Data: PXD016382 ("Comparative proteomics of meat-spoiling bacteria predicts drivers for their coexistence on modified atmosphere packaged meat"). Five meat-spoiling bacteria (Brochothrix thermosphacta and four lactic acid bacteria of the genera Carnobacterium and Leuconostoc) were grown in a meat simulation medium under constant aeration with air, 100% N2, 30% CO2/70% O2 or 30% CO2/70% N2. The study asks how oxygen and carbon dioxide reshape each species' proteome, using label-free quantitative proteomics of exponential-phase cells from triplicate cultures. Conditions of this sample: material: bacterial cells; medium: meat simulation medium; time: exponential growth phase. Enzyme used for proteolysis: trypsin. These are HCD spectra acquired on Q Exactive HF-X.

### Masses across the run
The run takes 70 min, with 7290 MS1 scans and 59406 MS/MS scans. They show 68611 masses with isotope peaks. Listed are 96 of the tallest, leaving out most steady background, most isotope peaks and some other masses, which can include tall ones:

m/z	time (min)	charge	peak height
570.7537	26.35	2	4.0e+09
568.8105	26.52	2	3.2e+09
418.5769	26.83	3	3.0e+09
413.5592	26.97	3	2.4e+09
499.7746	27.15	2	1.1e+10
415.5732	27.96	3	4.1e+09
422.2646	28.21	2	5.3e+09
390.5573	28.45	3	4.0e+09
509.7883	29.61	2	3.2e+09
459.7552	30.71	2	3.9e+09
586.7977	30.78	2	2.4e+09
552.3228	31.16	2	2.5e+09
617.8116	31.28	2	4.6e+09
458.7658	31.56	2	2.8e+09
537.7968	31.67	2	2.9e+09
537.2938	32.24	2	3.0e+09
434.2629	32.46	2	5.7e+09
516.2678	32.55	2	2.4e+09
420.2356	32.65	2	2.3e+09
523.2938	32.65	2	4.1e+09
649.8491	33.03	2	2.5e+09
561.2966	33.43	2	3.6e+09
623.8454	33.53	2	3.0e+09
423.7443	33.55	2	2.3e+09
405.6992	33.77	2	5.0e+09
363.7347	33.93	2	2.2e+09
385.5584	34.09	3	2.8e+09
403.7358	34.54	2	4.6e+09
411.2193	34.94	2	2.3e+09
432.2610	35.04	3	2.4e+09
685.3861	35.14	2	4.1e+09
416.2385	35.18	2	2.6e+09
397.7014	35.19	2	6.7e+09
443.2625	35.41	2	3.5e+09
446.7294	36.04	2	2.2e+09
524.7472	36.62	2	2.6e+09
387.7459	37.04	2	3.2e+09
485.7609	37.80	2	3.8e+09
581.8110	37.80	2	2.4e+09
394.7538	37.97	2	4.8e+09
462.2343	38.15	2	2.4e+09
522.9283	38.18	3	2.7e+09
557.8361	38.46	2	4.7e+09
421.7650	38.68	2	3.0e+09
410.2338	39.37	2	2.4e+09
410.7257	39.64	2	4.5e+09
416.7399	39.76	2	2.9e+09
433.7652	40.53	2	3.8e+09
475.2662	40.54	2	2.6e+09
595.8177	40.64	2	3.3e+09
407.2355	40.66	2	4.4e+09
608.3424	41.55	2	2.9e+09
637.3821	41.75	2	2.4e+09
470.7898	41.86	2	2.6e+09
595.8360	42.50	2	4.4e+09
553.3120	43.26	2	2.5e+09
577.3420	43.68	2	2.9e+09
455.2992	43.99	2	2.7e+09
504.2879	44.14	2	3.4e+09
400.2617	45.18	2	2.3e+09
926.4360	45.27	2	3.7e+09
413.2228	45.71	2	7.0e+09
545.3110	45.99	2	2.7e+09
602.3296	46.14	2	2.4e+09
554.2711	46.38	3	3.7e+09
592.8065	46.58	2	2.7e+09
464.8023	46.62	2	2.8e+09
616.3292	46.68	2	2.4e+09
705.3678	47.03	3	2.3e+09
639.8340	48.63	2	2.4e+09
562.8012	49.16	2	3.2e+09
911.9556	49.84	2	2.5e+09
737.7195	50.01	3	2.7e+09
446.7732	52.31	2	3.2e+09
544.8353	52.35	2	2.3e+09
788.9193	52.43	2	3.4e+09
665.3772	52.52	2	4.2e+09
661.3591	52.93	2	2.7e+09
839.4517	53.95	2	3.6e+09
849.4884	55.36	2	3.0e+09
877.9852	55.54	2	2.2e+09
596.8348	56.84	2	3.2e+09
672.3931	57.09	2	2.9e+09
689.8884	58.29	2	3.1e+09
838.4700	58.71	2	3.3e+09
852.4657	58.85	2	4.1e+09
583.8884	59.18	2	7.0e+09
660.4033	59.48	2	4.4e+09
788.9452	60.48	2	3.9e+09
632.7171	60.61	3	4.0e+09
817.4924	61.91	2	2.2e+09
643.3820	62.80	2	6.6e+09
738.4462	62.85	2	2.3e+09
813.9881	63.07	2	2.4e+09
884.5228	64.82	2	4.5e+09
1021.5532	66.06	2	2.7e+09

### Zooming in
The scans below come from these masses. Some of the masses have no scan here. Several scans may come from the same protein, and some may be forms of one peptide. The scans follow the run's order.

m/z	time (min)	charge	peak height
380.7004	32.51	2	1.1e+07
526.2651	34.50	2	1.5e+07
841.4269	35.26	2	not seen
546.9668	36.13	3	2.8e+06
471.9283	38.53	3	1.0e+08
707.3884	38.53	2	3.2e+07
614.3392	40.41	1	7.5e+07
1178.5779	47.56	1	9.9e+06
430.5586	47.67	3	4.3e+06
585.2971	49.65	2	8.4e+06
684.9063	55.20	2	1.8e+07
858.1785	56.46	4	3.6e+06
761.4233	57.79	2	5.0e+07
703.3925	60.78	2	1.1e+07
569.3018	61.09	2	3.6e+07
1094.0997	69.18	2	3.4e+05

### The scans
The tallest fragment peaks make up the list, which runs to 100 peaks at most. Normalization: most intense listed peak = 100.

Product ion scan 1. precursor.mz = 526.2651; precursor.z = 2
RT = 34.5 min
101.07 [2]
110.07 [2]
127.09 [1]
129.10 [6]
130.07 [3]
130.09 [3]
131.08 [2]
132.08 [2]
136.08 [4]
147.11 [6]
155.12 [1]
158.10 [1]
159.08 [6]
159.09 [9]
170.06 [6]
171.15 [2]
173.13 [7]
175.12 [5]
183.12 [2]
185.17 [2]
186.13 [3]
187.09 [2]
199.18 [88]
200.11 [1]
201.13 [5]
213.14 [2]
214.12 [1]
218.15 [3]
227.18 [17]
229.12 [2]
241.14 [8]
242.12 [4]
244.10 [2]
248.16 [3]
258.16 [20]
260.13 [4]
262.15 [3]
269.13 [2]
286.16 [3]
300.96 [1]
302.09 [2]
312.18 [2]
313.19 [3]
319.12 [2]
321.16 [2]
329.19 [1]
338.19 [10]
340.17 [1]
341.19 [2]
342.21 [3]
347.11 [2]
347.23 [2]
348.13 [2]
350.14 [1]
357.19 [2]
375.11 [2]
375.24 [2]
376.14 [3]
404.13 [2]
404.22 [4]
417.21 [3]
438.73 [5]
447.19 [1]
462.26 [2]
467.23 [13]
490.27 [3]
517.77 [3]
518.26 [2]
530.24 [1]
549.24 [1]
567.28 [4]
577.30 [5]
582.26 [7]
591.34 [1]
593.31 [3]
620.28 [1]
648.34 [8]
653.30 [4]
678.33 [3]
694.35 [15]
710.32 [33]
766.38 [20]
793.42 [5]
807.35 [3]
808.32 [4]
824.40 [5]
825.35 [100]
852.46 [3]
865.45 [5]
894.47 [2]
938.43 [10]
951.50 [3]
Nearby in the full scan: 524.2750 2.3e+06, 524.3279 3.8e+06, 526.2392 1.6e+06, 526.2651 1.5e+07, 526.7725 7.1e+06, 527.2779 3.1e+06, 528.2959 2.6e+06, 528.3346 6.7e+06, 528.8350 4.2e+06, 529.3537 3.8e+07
Peak assignments: 136.08 [imm(Y)] | 158.10 [y(1)-NH3] | 175.12 [y(1)] | 199.18 [a(2)] | 201.13 [ID-CO internal] | 227.18 [b(2)] | 229.12 [ID internal] | 244.10 [DGA internal] | 321.16 [y(2)-NH3] | 338.19 [y(2)] | 342.21 [b(3)] | 467.23 [y(3)] | 567.28 [b(6)-H2O] | 582.26 [y(4)] | 653.30 [y(5)] | 710.32 [y(6)] | 808.32 [y(7)-NH3] | 825.35 [y(7)] | 938.43 [y(8)]
Best hit: LIDGADEYR
Match confidence: 99%
Source protein: ABC transporter (ATP-binding protein) (ecsA, A0A2X0QRP1)
Looks chimeric with: TGTVTMDVTK (2+, m/z 526.78): 147.11 [y(1)] | 159.08 [b(2)] | 248.16 [y(2)] | 260.13 [b(3)] | 347.23 [y(3)] | 462.26 [y(4)] | 593.31 [y(5)] | 694.35 [y(6)] | 793.42 [y(7)] | 894.47 [y(8)] | 951.50 [y(9)]

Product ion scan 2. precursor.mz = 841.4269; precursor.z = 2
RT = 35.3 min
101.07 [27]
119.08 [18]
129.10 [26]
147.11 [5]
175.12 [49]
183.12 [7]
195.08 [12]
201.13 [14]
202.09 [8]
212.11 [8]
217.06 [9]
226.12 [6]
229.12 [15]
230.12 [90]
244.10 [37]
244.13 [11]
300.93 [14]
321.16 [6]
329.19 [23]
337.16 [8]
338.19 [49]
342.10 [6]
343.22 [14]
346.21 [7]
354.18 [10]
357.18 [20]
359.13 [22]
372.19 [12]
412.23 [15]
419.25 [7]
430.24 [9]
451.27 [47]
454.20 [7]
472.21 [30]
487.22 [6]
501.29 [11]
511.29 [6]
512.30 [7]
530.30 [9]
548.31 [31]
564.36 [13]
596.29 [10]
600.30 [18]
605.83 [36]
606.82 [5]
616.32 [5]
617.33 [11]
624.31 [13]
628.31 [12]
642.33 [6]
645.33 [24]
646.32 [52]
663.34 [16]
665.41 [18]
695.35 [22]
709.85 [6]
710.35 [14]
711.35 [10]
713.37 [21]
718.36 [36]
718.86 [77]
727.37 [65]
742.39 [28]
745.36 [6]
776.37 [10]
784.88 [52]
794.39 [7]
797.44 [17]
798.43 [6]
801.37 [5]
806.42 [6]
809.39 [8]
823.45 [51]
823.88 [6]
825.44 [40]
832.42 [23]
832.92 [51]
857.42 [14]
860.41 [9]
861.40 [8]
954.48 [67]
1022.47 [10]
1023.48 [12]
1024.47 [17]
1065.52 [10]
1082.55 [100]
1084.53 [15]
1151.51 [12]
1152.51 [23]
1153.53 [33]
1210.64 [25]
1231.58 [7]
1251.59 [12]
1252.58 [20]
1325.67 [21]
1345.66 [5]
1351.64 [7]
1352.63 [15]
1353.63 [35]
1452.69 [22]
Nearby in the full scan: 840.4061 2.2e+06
Peak assignments: 101.07 [imm(Q)] | 175.12 [y(1)] | 201.13 [a(2)] | 229.12 [b(2)] | 244.10 [DQ internal] | 244.13 [DK internal] | 321.16 [y(2)-NH3] | 329.19 [a(3)] | 338.19 [y(2)] | 357.18 [b(3)] | 359.13 [DQD internal] | 372.19 [QDK internal] | 451.27 [y(3)] | 454.20 [b(4)-H2O] | 472.21 [b(4)] | 487.22 [DQDK internal] | 564.36 [y(4)] | 600.30 [b(5)] | 605.83 [y(9)^2] | 663.34 [y(10)^2] | 665.41 [y(5)] | 710.35 [b(6)-H2O] | 711.35 [b(6)-NH3] | 718.36 [y(11)-H2O^2] | 718.86 [y(11)-NH3^2] | 727.37 [y(11)^2] | 745.36 [b(12)-H2O^2] | 776.37 [y(12)-NH3^2] | 784.88 [y(12)^2] | 825.44 [y(6)] | 832.42 [precursor-H2O^2] | 832.92 [precursor-NH3^2] | 857.42 [b(7)] | 954.48 [y(7)] | 1065.52 [y(8)-NH3] | 1082.55 [y(8)] | 1210.64 [y(9)] | 1231.58 [b(10)] | 1325.67 [y(10)]
Best hit: IDQDKQEC[Carbamidomethyl]TIIYR
Match confidence: 99%
Source protein: Dihydroorotate dehydrogenase B (NAD(+)), electron transfer subunit (pyrK, A0A1D2LXU4)
Looks chimeric with: TQVTVEYNEDGTPAR (2+, m/z 840.41): 230.12 [b(2)] | 343.22 [y(3)] | 501.29 [y(5)] | 616.32 [y(6)] | 1022.47 [y(9)] | 1151.51 [y(10)] | 1351.64 [y(12)]

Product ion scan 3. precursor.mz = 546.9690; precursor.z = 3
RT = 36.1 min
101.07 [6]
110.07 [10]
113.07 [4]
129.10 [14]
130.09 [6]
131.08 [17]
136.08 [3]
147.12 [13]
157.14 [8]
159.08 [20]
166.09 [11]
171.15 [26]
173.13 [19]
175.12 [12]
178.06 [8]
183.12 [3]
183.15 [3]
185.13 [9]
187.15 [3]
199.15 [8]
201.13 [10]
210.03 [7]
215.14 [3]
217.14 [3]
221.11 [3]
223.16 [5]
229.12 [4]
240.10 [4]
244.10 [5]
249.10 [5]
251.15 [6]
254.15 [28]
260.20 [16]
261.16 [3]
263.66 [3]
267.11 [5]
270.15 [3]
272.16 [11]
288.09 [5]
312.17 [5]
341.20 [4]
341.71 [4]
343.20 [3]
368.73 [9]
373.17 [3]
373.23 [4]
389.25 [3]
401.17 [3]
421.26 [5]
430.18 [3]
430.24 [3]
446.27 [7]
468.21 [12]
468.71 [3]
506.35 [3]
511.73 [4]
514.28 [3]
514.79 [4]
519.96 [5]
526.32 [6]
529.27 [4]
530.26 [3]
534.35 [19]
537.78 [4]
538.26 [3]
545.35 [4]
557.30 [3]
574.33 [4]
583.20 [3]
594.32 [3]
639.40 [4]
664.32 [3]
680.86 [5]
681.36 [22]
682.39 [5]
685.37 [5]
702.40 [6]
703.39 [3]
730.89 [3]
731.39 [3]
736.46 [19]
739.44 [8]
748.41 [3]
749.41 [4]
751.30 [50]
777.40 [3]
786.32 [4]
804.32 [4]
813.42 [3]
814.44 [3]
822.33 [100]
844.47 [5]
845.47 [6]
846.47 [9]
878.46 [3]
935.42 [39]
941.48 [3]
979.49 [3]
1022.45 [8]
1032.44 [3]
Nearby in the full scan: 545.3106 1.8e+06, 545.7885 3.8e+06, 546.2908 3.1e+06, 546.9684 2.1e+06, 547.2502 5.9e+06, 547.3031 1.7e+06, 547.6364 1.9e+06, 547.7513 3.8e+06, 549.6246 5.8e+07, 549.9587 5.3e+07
Peak assignments: 101.07 [imm(Q)] | 110.07 [imm(H)] | 129.10 [y(1)-H2O] | 130.09 [y(1)-NH3] | 147.12 [y(1)] | 223.16 [a(2)] | 251.15 [b(2)] | 260.20 [y(2)] | 341.20 [b(6)^2] | 421.26 [b(4)] | 446.27 [y(4)] | 506.35 [a(5)] | 534.35 [b(5)] | 557.30 [y(5)-NH3] | 574.33 [y(5)] | 813.42 [y(7)-NH3] | 941.48 [y(8)-NH3]
Best hit: HIIGLM[Oxidation]QQQQGEIK
Match confidence: 90%
Source protein: ABC transporter (ATP-binding protein) (ecsA, A0A2X0QRP1)

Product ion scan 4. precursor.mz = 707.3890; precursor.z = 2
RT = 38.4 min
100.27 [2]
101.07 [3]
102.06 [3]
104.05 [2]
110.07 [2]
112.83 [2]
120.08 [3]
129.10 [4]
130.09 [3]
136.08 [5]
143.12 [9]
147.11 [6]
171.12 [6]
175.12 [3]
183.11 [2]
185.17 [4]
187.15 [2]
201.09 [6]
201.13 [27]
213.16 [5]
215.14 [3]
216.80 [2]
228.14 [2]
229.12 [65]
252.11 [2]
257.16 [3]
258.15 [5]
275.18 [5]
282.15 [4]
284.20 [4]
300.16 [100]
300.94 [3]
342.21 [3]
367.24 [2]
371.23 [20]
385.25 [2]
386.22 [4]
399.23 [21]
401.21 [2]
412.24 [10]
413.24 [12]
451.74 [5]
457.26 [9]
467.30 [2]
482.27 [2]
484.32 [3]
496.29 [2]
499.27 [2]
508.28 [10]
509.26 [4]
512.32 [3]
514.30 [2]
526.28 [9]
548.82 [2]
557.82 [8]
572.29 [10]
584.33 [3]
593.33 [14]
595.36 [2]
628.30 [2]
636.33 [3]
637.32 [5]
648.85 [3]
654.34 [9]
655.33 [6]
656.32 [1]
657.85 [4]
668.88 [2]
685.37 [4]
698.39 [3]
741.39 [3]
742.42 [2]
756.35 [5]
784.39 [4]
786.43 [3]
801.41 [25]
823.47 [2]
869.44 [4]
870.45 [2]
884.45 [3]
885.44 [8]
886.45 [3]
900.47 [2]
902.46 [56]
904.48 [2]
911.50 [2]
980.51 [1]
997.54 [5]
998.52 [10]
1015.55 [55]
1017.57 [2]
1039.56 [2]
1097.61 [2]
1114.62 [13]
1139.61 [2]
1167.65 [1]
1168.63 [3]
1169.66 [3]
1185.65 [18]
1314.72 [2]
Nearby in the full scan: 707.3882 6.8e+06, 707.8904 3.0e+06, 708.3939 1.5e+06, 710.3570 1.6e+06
Peak assignments: 101.07 [imm(Q)] | 102.06 [imm(E)] | 110.07 [imm(H)] | 120.08 [imm(F)] | 129.10 [y(1)-H2O] | 130.09 [y(1)-NH3] | 143.12 [AV-CO internal] | 147.11 [y(1)] | 171.12 [AV internal] | 185.17 [VL-CO internal] | 187.15 [LT-CO internal] | 201.13 [a(2)] | 213.16 [VL internal] | 215.14 [LT internal] | 229.12 [b(2)] | 252.11 [NH internal] | 257.16 [y(2)-H2O] | 258.15 [y(2)-NH3] | 275.18 [y(2)] | 282.15 [b(3)-H2O] | 284.20 [AVL internal] | 300.16 [b(3)] | 371.23 [a(4)] | 385.25 [AVLT internal] | 399.23 [b(4)] | 401.21 [y(6)^2] | 412.24 [y(3)] | 413.24 [EAVL internal] | 451.74 [y(7)^2] | 484.32 [a(5)] | 499.27 [y(8)-H2O^2] | 508.28 [y(8)^2] | 509.26 [y(4)-NH3] | 512.32 [b(5)] | 526.28 [y(4)] | 557.82 [y(9)^2] | 584.33 [y(10)-H2O^2] | 593.33 [y(10)^2] | 595.36 [b(6)-H2O] | 637.32 [y(5)-NH3] | 648.85 [y(11)-H2O^2] | 654.34 [y(5)] | 657.85 [y(11)^2] | 698.39 [precursor-H2O^2] | 742.42 [b(7)-H2O] | 784.39 [y(6)-NH3] | 801.41 [y(6)] | 884.45 [y(7)-H2O] | 885.44 [y(7)-NH3] | 902.46 [y(7)] | 997.54 [y(8)-H2O] | 998.52 [y(8)-NH3] | 1015.55 [y(8)] | 1114.62 [y(9)] | 1167.65 [y(10)-H2O] | 1168.63 [y(10)-NH3] | 1185.65 [y(10)]
Best hit: VEAVLTFQNHQK
Match confidence: 99%
Source protein: DNA-binding response regulator (BTBSAS_60094, A0A1D2KG87)

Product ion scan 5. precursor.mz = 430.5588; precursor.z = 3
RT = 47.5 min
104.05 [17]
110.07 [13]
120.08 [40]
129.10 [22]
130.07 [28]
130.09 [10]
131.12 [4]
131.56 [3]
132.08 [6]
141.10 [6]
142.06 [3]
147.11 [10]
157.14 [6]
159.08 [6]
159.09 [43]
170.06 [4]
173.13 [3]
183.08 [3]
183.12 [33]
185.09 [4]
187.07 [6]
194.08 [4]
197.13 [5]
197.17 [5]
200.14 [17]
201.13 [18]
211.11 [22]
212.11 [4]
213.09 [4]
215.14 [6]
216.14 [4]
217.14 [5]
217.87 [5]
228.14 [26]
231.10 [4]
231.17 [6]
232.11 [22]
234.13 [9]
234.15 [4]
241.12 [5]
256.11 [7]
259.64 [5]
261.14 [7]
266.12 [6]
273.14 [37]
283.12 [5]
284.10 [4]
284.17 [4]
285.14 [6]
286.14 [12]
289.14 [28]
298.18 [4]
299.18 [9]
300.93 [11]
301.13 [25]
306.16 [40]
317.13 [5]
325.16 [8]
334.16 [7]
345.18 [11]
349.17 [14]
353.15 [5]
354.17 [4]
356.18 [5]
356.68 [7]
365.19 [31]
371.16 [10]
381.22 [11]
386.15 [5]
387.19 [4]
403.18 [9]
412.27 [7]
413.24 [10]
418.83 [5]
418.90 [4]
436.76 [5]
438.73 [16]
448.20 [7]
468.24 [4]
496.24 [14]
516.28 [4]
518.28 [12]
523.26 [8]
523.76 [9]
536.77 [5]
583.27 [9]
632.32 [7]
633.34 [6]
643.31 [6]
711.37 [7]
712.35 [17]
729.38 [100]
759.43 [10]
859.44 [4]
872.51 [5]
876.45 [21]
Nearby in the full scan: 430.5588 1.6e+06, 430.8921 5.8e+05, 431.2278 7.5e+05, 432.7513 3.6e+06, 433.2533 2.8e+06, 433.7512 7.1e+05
Peak assignments: 110.07 [imm(H)] | 120.08 [imm(F)] | 129.10 [y(1)-H2O] | 130.09 [y(1)-NH3] | 147.11 [y(1)] | 159.09 [imm(W)] | 200.14 [a(2)] | 211.11 [b(2)-NH3] | 228.14 [b(2)] | 259.64 [y(4)^2] | 349.17 [PNH internal] | 356.68 [y(6)-NH3^2] | 365.19 [y(6)^2] | 381.22 [y(3)] | 438.73 [y(7)^2] | 448.20 [NWF internal] | 496.24 [FPNH internal] | 518.28 [y(4)] | 523.26 [y(8)-NH3^2] | 523.76 [y(8)-NH3^2+i] | 632.32 [y(5)] | 711.37 [y(6)-H2O] | 712.35 [y(6)-NH3] | 729.38 [y(6)] | 876.45 [y(7)]
Best hit: LNWFPNHFSK
Match confidence: 99%
Source protein: ABC transporter (ATP-binding protein) (ecsA, A0A2X0QRP1)

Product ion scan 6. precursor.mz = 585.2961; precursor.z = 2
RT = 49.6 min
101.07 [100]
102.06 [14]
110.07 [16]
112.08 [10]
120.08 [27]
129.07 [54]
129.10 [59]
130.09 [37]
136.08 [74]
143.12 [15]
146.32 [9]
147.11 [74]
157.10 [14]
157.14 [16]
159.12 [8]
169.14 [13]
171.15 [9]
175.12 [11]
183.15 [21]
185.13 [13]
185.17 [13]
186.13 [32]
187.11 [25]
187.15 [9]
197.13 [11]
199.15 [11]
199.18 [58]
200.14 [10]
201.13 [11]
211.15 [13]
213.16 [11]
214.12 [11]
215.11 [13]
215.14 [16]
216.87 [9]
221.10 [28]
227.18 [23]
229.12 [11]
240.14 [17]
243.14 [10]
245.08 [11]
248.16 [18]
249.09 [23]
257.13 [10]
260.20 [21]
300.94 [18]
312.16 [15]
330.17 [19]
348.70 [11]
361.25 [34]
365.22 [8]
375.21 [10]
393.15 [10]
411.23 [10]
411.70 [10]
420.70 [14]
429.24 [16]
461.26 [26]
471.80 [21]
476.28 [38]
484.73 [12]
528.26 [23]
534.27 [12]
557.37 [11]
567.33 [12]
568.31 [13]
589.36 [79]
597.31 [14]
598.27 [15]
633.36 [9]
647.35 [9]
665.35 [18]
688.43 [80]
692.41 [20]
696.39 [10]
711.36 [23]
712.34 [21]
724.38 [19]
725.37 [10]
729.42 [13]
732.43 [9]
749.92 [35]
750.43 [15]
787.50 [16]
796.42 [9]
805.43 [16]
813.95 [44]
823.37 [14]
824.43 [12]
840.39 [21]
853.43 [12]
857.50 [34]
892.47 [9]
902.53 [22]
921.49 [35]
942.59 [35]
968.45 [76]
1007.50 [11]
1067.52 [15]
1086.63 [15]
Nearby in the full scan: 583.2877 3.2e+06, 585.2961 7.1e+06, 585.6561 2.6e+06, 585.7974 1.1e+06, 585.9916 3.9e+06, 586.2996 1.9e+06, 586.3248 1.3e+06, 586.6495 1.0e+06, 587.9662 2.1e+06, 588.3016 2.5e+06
Peak assignments: 102.06 [imm(E)] | 120.08 [imm(F)] | 175.12 [y(1)] | 221.10 [a(2)] | 249.09 [b(2)] | 461.26 [y(7)^2] | 598.27 [y(4)] | 647.35 [y(5)-CH4SO] | 711.36 [y(5)] | 824.43 [y(6)] | 857.50 [y(7)-CH4SO] | 921.49 [y(7)]
Best hit: M[Oxidation]TPLLEM[Oxidation]FR
Match confidence: 90%
Source protein: ABC transporter (ATP-binding protein) (ecsA, A0A2X0QRP1)

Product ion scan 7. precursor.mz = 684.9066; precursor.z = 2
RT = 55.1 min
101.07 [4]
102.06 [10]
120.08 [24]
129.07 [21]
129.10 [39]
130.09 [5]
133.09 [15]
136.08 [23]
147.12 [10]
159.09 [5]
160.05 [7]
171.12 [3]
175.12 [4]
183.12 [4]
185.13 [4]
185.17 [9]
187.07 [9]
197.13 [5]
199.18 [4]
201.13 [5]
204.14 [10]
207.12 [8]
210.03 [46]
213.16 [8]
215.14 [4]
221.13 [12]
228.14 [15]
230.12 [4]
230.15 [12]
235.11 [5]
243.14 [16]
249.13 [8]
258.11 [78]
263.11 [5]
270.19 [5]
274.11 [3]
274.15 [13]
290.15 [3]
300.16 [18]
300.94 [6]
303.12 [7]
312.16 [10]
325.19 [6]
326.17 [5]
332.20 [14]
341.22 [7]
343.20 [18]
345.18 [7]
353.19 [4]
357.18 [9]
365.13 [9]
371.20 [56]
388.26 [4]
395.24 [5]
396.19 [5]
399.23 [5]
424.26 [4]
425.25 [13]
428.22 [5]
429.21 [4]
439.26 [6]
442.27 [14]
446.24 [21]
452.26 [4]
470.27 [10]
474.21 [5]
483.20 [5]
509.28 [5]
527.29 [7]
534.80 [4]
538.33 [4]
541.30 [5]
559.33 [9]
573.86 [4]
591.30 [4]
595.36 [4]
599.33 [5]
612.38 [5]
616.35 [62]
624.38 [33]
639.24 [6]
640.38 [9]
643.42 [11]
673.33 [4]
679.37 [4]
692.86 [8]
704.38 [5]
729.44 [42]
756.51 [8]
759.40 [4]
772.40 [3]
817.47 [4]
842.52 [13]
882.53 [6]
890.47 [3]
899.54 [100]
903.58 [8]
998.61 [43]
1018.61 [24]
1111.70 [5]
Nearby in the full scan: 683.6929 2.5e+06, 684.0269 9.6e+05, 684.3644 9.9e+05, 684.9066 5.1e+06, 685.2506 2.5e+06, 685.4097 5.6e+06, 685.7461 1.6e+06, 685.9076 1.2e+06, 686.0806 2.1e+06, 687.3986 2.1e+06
Peak assignments: 101.07 [a(2)] | 102.06 [imm(E)] | 129.07 [b(2)] | 129.10 [y(1)-H2O] | 130.09 [y(1)-NH3] | 147.12 [y(1)] | 171.12 [GL internal] | 185.17 [LV-CO internal] | 187.07 [GE internal] | 204.14 [y(2)] | 213.16 [LV internal] | 215.14 [EL-CO internal] | 228.14 [LN internal] | 230.12 [a(3)] | 243.14 [EL internal] | 258.11 [b(3)] | 270.19 [LVG internal] | 300.16 [GEL internal] | 332.20 [y(4)] | 341.22 [GLIG internal] | 343.20 [a(4)] | 353.19 [b(4)-H2O] | 371.20 [b(4)] | 399.23 [GELV internal] | 429.21 [y(5)-NH3] | 442.27 [a(5)] | 446.24 [y(5)] | 452.26 [b(5)-H2O] | 470.27 [b(5)] | 509.28 [b(6)-H2O] | 527.29 [b(6)] | 559.33 [y(6)] | 599.33 [y(7)-NH3] | 612.38 [a(7)] | 616.35 [y(7)] | 640.38 [b(7)] | 729.44 [y(8)] | 842.52 [y(9)] | 899.54 [y(10)] | 998.61 [y(11)] | 1111.70 [y(12)]
Best hit: AGELVGLIGLNGAGK
Match confidence: 99%
Source protein: ABC transporter (ATP-binding protein) (ecsA, A0A2X0QRP1)

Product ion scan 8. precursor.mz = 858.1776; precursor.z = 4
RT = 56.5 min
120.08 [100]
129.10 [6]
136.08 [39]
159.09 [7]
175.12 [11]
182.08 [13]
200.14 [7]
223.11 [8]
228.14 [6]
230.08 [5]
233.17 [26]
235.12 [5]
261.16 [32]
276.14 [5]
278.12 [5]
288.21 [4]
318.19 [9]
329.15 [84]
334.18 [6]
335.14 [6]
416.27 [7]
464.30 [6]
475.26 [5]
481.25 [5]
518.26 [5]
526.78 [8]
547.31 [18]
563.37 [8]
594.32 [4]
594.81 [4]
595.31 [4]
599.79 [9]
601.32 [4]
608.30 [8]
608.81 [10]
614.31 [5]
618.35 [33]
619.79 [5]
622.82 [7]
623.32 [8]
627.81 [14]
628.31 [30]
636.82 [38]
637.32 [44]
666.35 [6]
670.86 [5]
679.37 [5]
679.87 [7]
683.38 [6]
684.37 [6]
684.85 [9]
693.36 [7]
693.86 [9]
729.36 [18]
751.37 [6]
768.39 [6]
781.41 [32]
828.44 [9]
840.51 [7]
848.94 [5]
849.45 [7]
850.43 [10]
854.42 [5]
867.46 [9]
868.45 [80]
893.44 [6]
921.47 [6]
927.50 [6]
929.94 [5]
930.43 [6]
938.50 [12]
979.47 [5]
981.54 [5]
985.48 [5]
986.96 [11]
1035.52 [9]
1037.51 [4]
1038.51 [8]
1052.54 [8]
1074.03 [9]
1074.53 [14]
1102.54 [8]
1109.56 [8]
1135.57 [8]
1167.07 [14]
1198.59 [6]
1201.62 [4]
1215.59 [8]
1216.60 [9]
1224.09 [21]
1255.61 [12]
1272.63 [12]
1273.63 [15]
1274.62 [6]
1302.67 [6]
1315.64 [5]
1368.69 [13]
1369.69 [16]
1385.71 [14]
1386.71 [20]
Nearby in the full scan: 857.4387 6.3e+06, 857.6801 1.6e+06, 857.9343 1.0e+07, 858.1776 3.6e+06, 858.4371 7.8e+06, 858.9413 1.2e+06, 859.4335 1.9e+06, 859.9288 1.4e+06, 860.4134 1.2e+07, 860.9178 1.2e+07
Peak assignments: 120.08 [imm(F)] | 136.08 [imm(Y)] | 175.12 [y(1)] | 233.17 [a(2)] | 261.16 [b(2)] | 288.21 [y(2)] | 416.27 [y(3)] | 475.26 [b(4)] | 547.31 [y(4)] | 601.32 [y(5)-NH3] | 618.35 [y(5)] | 781.41 [y(6)] | 850.43 [y(7)-H2O] | 868.45 [y(7)] | 981.54 [y(8)] | 1038.51 [b(17)^2] | 1074.03 [b(18)^2] | 1074.53 [b(18)^2+i] | 1109.56 [b(19)^2] | 1167.07 [b(20)^2] | 1224.09 [b(21)^2] | 1315.64 [b(23)-NH3^2]
Best hit: IFVDPHIDYFTANRQEEAADNISYAMQLR with an M+2 precursor
Match confidence: 90%
Source protein: DNA-binding response regulator (BTBSAS_60094, A0A1D2KG87)

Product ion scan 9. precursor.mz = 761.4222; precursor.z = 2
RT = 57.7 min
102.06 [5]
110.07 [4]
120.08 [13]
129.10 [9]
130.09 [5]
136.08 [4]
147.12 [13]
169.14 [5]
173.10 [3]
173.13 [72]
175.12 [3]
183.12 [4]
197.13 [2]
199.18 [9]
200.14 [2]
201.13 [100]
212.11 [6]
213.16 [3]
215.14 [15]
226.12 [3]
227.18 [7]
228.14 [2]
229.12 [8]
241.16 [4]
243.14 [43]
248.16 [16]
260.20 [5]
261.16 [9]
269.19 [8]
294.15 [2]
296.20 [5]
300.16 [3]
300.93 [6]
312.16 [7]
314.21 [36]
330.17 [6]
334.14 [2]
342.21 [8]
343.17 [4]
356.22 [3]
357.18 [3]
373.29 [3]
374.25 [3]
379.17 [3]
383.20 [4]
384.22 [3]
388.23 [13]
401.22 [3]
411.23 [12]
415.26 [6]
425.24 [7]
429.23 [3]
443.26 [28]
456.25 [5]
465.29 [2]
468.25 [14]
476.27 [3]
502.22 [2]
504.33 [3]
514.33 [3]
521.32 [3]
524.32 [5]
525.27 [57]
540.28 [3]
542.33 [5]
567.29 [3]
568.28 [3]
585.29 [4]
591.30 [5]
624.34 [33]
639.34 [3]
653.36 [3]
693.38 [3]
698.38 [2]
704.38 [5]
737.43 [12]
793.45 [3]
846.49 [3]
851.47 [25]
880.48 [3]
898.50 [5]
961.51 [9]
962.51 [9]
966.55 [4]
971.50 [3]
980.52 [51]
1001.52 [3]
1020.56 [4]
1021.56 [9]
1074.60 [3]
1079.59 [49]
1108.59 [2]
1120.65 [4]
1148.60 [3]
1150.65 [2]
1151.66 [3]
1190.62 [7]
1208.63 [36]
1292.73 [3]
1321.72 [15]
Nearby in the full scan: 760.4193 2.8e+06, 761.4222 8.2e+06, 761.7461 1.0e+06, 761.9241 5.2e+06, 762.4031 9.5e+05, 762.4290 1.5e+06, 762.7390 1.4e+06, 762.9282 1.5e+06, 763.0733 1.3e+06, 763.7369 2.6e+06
Peak assignments: 102.06 [imm(E)] | 129.10 [y(1)-H2O] | 130.09 [y(1)-NH3] | 136.08 [imm(Y)] | 147.12 [y(1)] | 173.13 [a(2)] | 183.12 [b(2)-H2O] | 199.18 [LL-CO internal] | 200.14 [NL-CO internal] | 201.13 [b(2)] | 213.16 [LV internal] | 215.14 [LE-CO internal] | 227.18 [LL internal] | 228.14 [NL internal] | 229.12 [EV internal] | 243.14 [LE internal] | 248.16 [y(2)] | 296.20 [b(3)-H2O] | 314.21 [b(3)] | 342.21 [LEV internal] | 343.17 [VEN internal] | 356.22 [LLE internal] | 379.17 [GGYT internal] | 411.23 [y(3)] | 415.26 [a(4)] | 425.24 [b(4)-H2O] | 443.26 [b(4)] | 456.25 [VENL internal] | 468.25 [y(4)] | 514.33 [a(5)] | 524.32 [b(5)-H2O] | 525.27 [y(5)] | 542.33 [b(5)] | 624.34 [y(6)] | 653.36 [b(6)-H2O] | 737.43 [y(7)] | 851.47 [y(8)] | 898.50 [b(8)] | 962.51 [y(9)-H2O] | 980.52 [y(9)] | 1079.59 [y(10)] | 1190.62 [y(11)-H2O] | 1208.63 [y(11)] | 1321.72 [y(12)]
Best hit: SLLEVENLVGGYTK
Match confidence: 99%
Source protein: ABC transporter (ATP-binding protein) (ecsA, A0A2X0QRP1)

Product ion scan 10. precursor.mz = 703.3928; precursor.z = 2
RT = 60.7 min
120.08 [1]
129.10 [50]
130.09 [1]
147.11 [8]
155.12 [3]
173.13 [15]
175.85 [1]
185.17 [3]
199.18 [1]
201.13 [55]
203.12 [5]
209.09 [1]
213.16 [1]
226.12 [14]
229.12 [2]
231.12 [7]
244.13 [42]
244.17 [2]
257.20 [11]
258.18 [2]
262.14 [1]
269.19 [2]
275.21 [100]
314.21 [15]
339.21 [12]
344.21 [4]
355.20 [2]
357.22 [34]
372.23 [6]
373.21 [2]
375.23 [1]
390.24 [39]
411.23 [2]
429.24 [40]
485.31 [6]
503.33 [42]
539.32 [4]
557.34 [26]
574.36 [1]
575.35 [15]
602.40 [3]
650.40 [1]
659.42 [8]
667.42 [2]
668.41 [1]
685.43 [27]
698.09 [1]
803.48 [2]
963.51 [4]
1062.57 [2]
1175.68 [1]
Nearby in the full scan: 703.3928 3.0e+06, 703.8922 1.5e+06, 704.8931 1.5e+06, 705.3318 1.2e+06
Peak assignments: 120.08 [imm(F)] | 129.10 [y(1)-H2O] | 130.09 [y(1)-NH3] | 147.11 [y(1)] | 203.12 [a(2)] | 231.12 [b(2)] | 244.17 [y(2)] | 344.21 [b(3)] | 355.20 [y(3)-H2O] | 373.21 [y(3)] | 803.48 [y(7)] | 963.51 [y(8)] | 1062.57 [y(9)]
Best hit: VMLVC[Carbamidomethyl]AFLVEPK
Match confidence: 90%
Source protein: ABC transporter (ATP-binding protein) (ecsA, A0A2X0QRP1)

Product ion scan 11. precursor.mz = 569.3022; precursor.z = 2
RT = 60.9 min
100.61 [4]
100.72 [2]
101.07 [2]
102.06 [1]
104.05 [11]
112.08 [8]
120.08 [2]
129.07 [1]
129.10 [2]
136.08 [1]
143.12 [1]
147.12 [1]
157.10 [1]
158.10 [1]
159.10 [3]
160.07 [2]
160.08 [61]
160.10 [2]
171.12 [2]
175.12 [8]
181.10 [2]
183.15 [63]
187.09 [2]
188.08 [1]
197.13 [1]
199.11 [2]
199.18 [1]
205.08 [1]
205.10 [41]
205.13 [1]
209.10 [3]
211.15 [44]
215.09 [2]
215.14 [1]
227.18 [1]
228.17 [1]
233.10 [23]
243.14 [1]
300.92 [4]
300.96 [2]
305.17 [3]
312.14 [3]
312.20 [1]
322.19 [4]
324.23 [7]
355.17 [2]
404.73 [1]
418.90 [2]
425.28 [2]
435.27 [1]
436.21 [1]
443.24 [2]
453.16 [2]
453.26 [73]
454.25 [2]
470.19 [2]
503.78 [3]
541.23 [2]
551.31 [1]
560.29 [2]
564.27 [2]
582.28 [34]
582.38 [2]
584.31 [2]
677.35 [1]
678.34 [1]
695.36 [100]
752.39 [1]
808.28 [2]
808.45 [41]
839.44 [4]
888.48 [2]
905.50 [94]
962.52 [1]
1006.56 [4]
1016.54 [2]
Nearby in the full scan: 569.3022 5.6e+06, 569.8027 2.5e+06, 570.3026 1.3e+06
Peak assignments: 102.06 [imm(E)] | 104.05 [imm(M)] | 120.08 [imm(F)] | 158.10 [y(1)-NH3] | 171.12 [TP-CO internal] | 175.12 [y(1)] | 181.10 [TP-H2O internal] | 183.15 [PL-CO internal] | 199.11 [TP internal] | 199.18 [LL-CO internal] | 205.10 [a(2)] | 211.15 [PL internal] | 215.09 [b(2)-H2O] | 215.14 [LE-CO internal] | 227.18 [LL internal] | 233.10 [b(2)] | 243.14 [LE internal] | 305.17 [y(2)-NH3] | 312.14 [b(3)-H2O] | 312.20 [TPL internal] | 322.19 [y(2)] | 324.23 [PLL internal] | 404.73 [y(6)^2] | 425.28 [TPLL internal] | 436.21 [y(3)-NH3] | 443.24 [b(4)] | 453.26 [y(7)^2] | 503.78 [y(8)^2] | 560.29 [precursor-H2O^2] | 564.27 [y(4)-H2O] | 582.28 [y(4)] | 677.35 [y(5)-H2O] | 678.34 [y(5)-NH3] | 695.36 [y(5)] | 808.45 [y(6)] | 888.48 [y(7)-NH3] | 905.50 [y(7)] | 1006.56 [y(8)]
Best hit: MTPLLEMFR
Match confidence: 99%
Source protein: ABC transporter (ATP-binding protein) (ecsA, A0A2X0QRP1)

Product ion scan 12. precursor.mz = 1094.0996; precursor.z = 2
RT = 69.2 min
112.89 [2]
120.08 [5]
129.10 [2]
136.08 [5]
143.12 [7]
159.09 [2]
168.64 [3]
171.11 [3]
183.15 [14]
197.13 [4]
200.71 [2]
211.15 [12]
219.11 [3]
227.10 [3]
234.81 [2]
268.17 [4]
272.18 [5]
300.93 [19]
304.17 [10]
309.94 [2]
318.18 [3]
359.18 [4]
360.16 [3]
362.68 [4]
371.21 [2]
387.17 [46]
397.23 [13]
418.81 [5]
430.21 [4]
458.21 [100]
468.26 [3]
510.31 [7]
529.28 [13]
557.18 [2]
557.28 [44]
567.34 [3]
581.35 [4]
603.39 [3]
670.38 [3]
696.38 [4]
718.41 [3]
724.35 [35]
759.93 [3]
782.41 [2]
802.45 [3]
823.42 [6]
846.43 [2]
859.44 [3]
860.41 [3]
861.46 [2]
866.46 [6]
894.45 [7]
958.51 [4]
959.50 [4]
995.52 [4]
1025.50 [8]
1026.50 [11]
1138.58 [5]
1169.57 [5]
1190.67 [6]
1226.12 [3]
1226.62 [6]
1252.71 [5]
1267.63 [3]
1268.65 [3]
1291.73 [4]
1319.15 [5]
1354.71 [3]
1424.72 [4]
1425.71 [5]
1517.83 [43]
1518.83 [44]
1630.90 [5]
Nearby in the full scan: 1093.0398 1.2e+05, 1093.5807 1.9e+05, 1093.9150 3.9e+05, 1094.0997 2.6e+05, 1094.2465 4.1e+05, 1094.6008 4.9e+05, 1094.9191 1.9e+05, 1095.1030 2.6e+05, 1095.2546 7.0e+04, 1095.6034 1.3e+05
Peak assignments: 120.08 [imm(F)] | 129.10 [y(1)-H2O] | 136.08 [imm(Y)] | 143.12 [AV-CO internal] | 171.11 [AV internal] | 183.15 [IP-CO internal] | 197.13 [PV internal] | 211.15 [IP internal] | 227.10 [PE internal] | 359.18 [a(3)] | 387.17 [b(3)] | 430.21 [a(4)] | 458.21 [b(4)] | 529.28 [a(5)] | 557.28 [b(5)] | 603.39 [y(5)] | 718.41 [y(6)] | 1291.73 [y(11)] | 1517.83 [y(13)] | 1518.83 [y(13)+i]
Best hit: [Gln->pyro-Glu]-QQFAVIPETPVLYDELTLK
Match confidence: 90%
Source protein: ABC transporter (ATP-binding protein) (ecsA, A0A2X0QRP1)

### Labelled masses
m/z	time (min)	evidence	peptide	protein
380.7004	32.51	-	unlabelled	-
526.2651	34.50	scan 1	LIDGADEYR	ecsA
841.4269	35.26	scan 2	IDQDKQEC[Carbamidomethyl]TIIYR	pyrK
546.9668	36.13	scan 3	HIIGLM[Oxidation]QQQQGEIK	ecsA
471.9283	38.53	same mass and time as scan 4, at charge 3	VEAVLTFQNHQK	DNA-binding response regulator (A0A1D2KG87)
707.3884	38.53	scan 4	VEAVLTFQNHQK	DNA-binding response regulator (A0A1D2KG87)
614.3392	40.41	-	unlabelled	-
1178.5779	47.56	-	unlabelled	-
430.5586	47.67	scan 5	LNWFPNHFSK	ecsA
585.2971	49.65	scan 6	M[Oxidation]TPLLEM[Oxidation]FR	ecsA
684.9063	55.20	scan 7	AGELVGLIGLNGAGK	ecsA
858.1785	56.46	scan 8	IFVDPHIDYFTANRQEEAADNISYAMQLR with an M+2 precursor	DNA-binding response regulator (A0A1D2KG87)
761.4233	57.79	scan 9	SLLEVENLVGGYTK	ecsA
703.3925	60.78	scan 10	VMLVC[Carbamidomethyl]AFLVEPK	ecsA
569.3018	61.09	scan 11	MTPLLEMFR	ecsA
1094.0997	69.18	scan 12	[Gln->pyro-Glu]-QQFAVIPETPVLYDELTLK	ecsA

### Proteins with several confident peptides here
- Scans 1, 3, 5, 6, 7, 9, 10, 11 and 12: 8 peptides of ABC transporter (ATP-binding protein) (ecsA, A0A2X0QRP1). These scans cover residues 8-21, 34-48, 54-67, 73-100, 121-129, 134-143 and 149-160 of its 254 residues.
- Scans 4 and 8: 2 peptides of DNA-binding response regulator (BTBSAS_60094, A0A1D2KG87). These scans cover residues 117-145 and 194-205 of its 207 residues.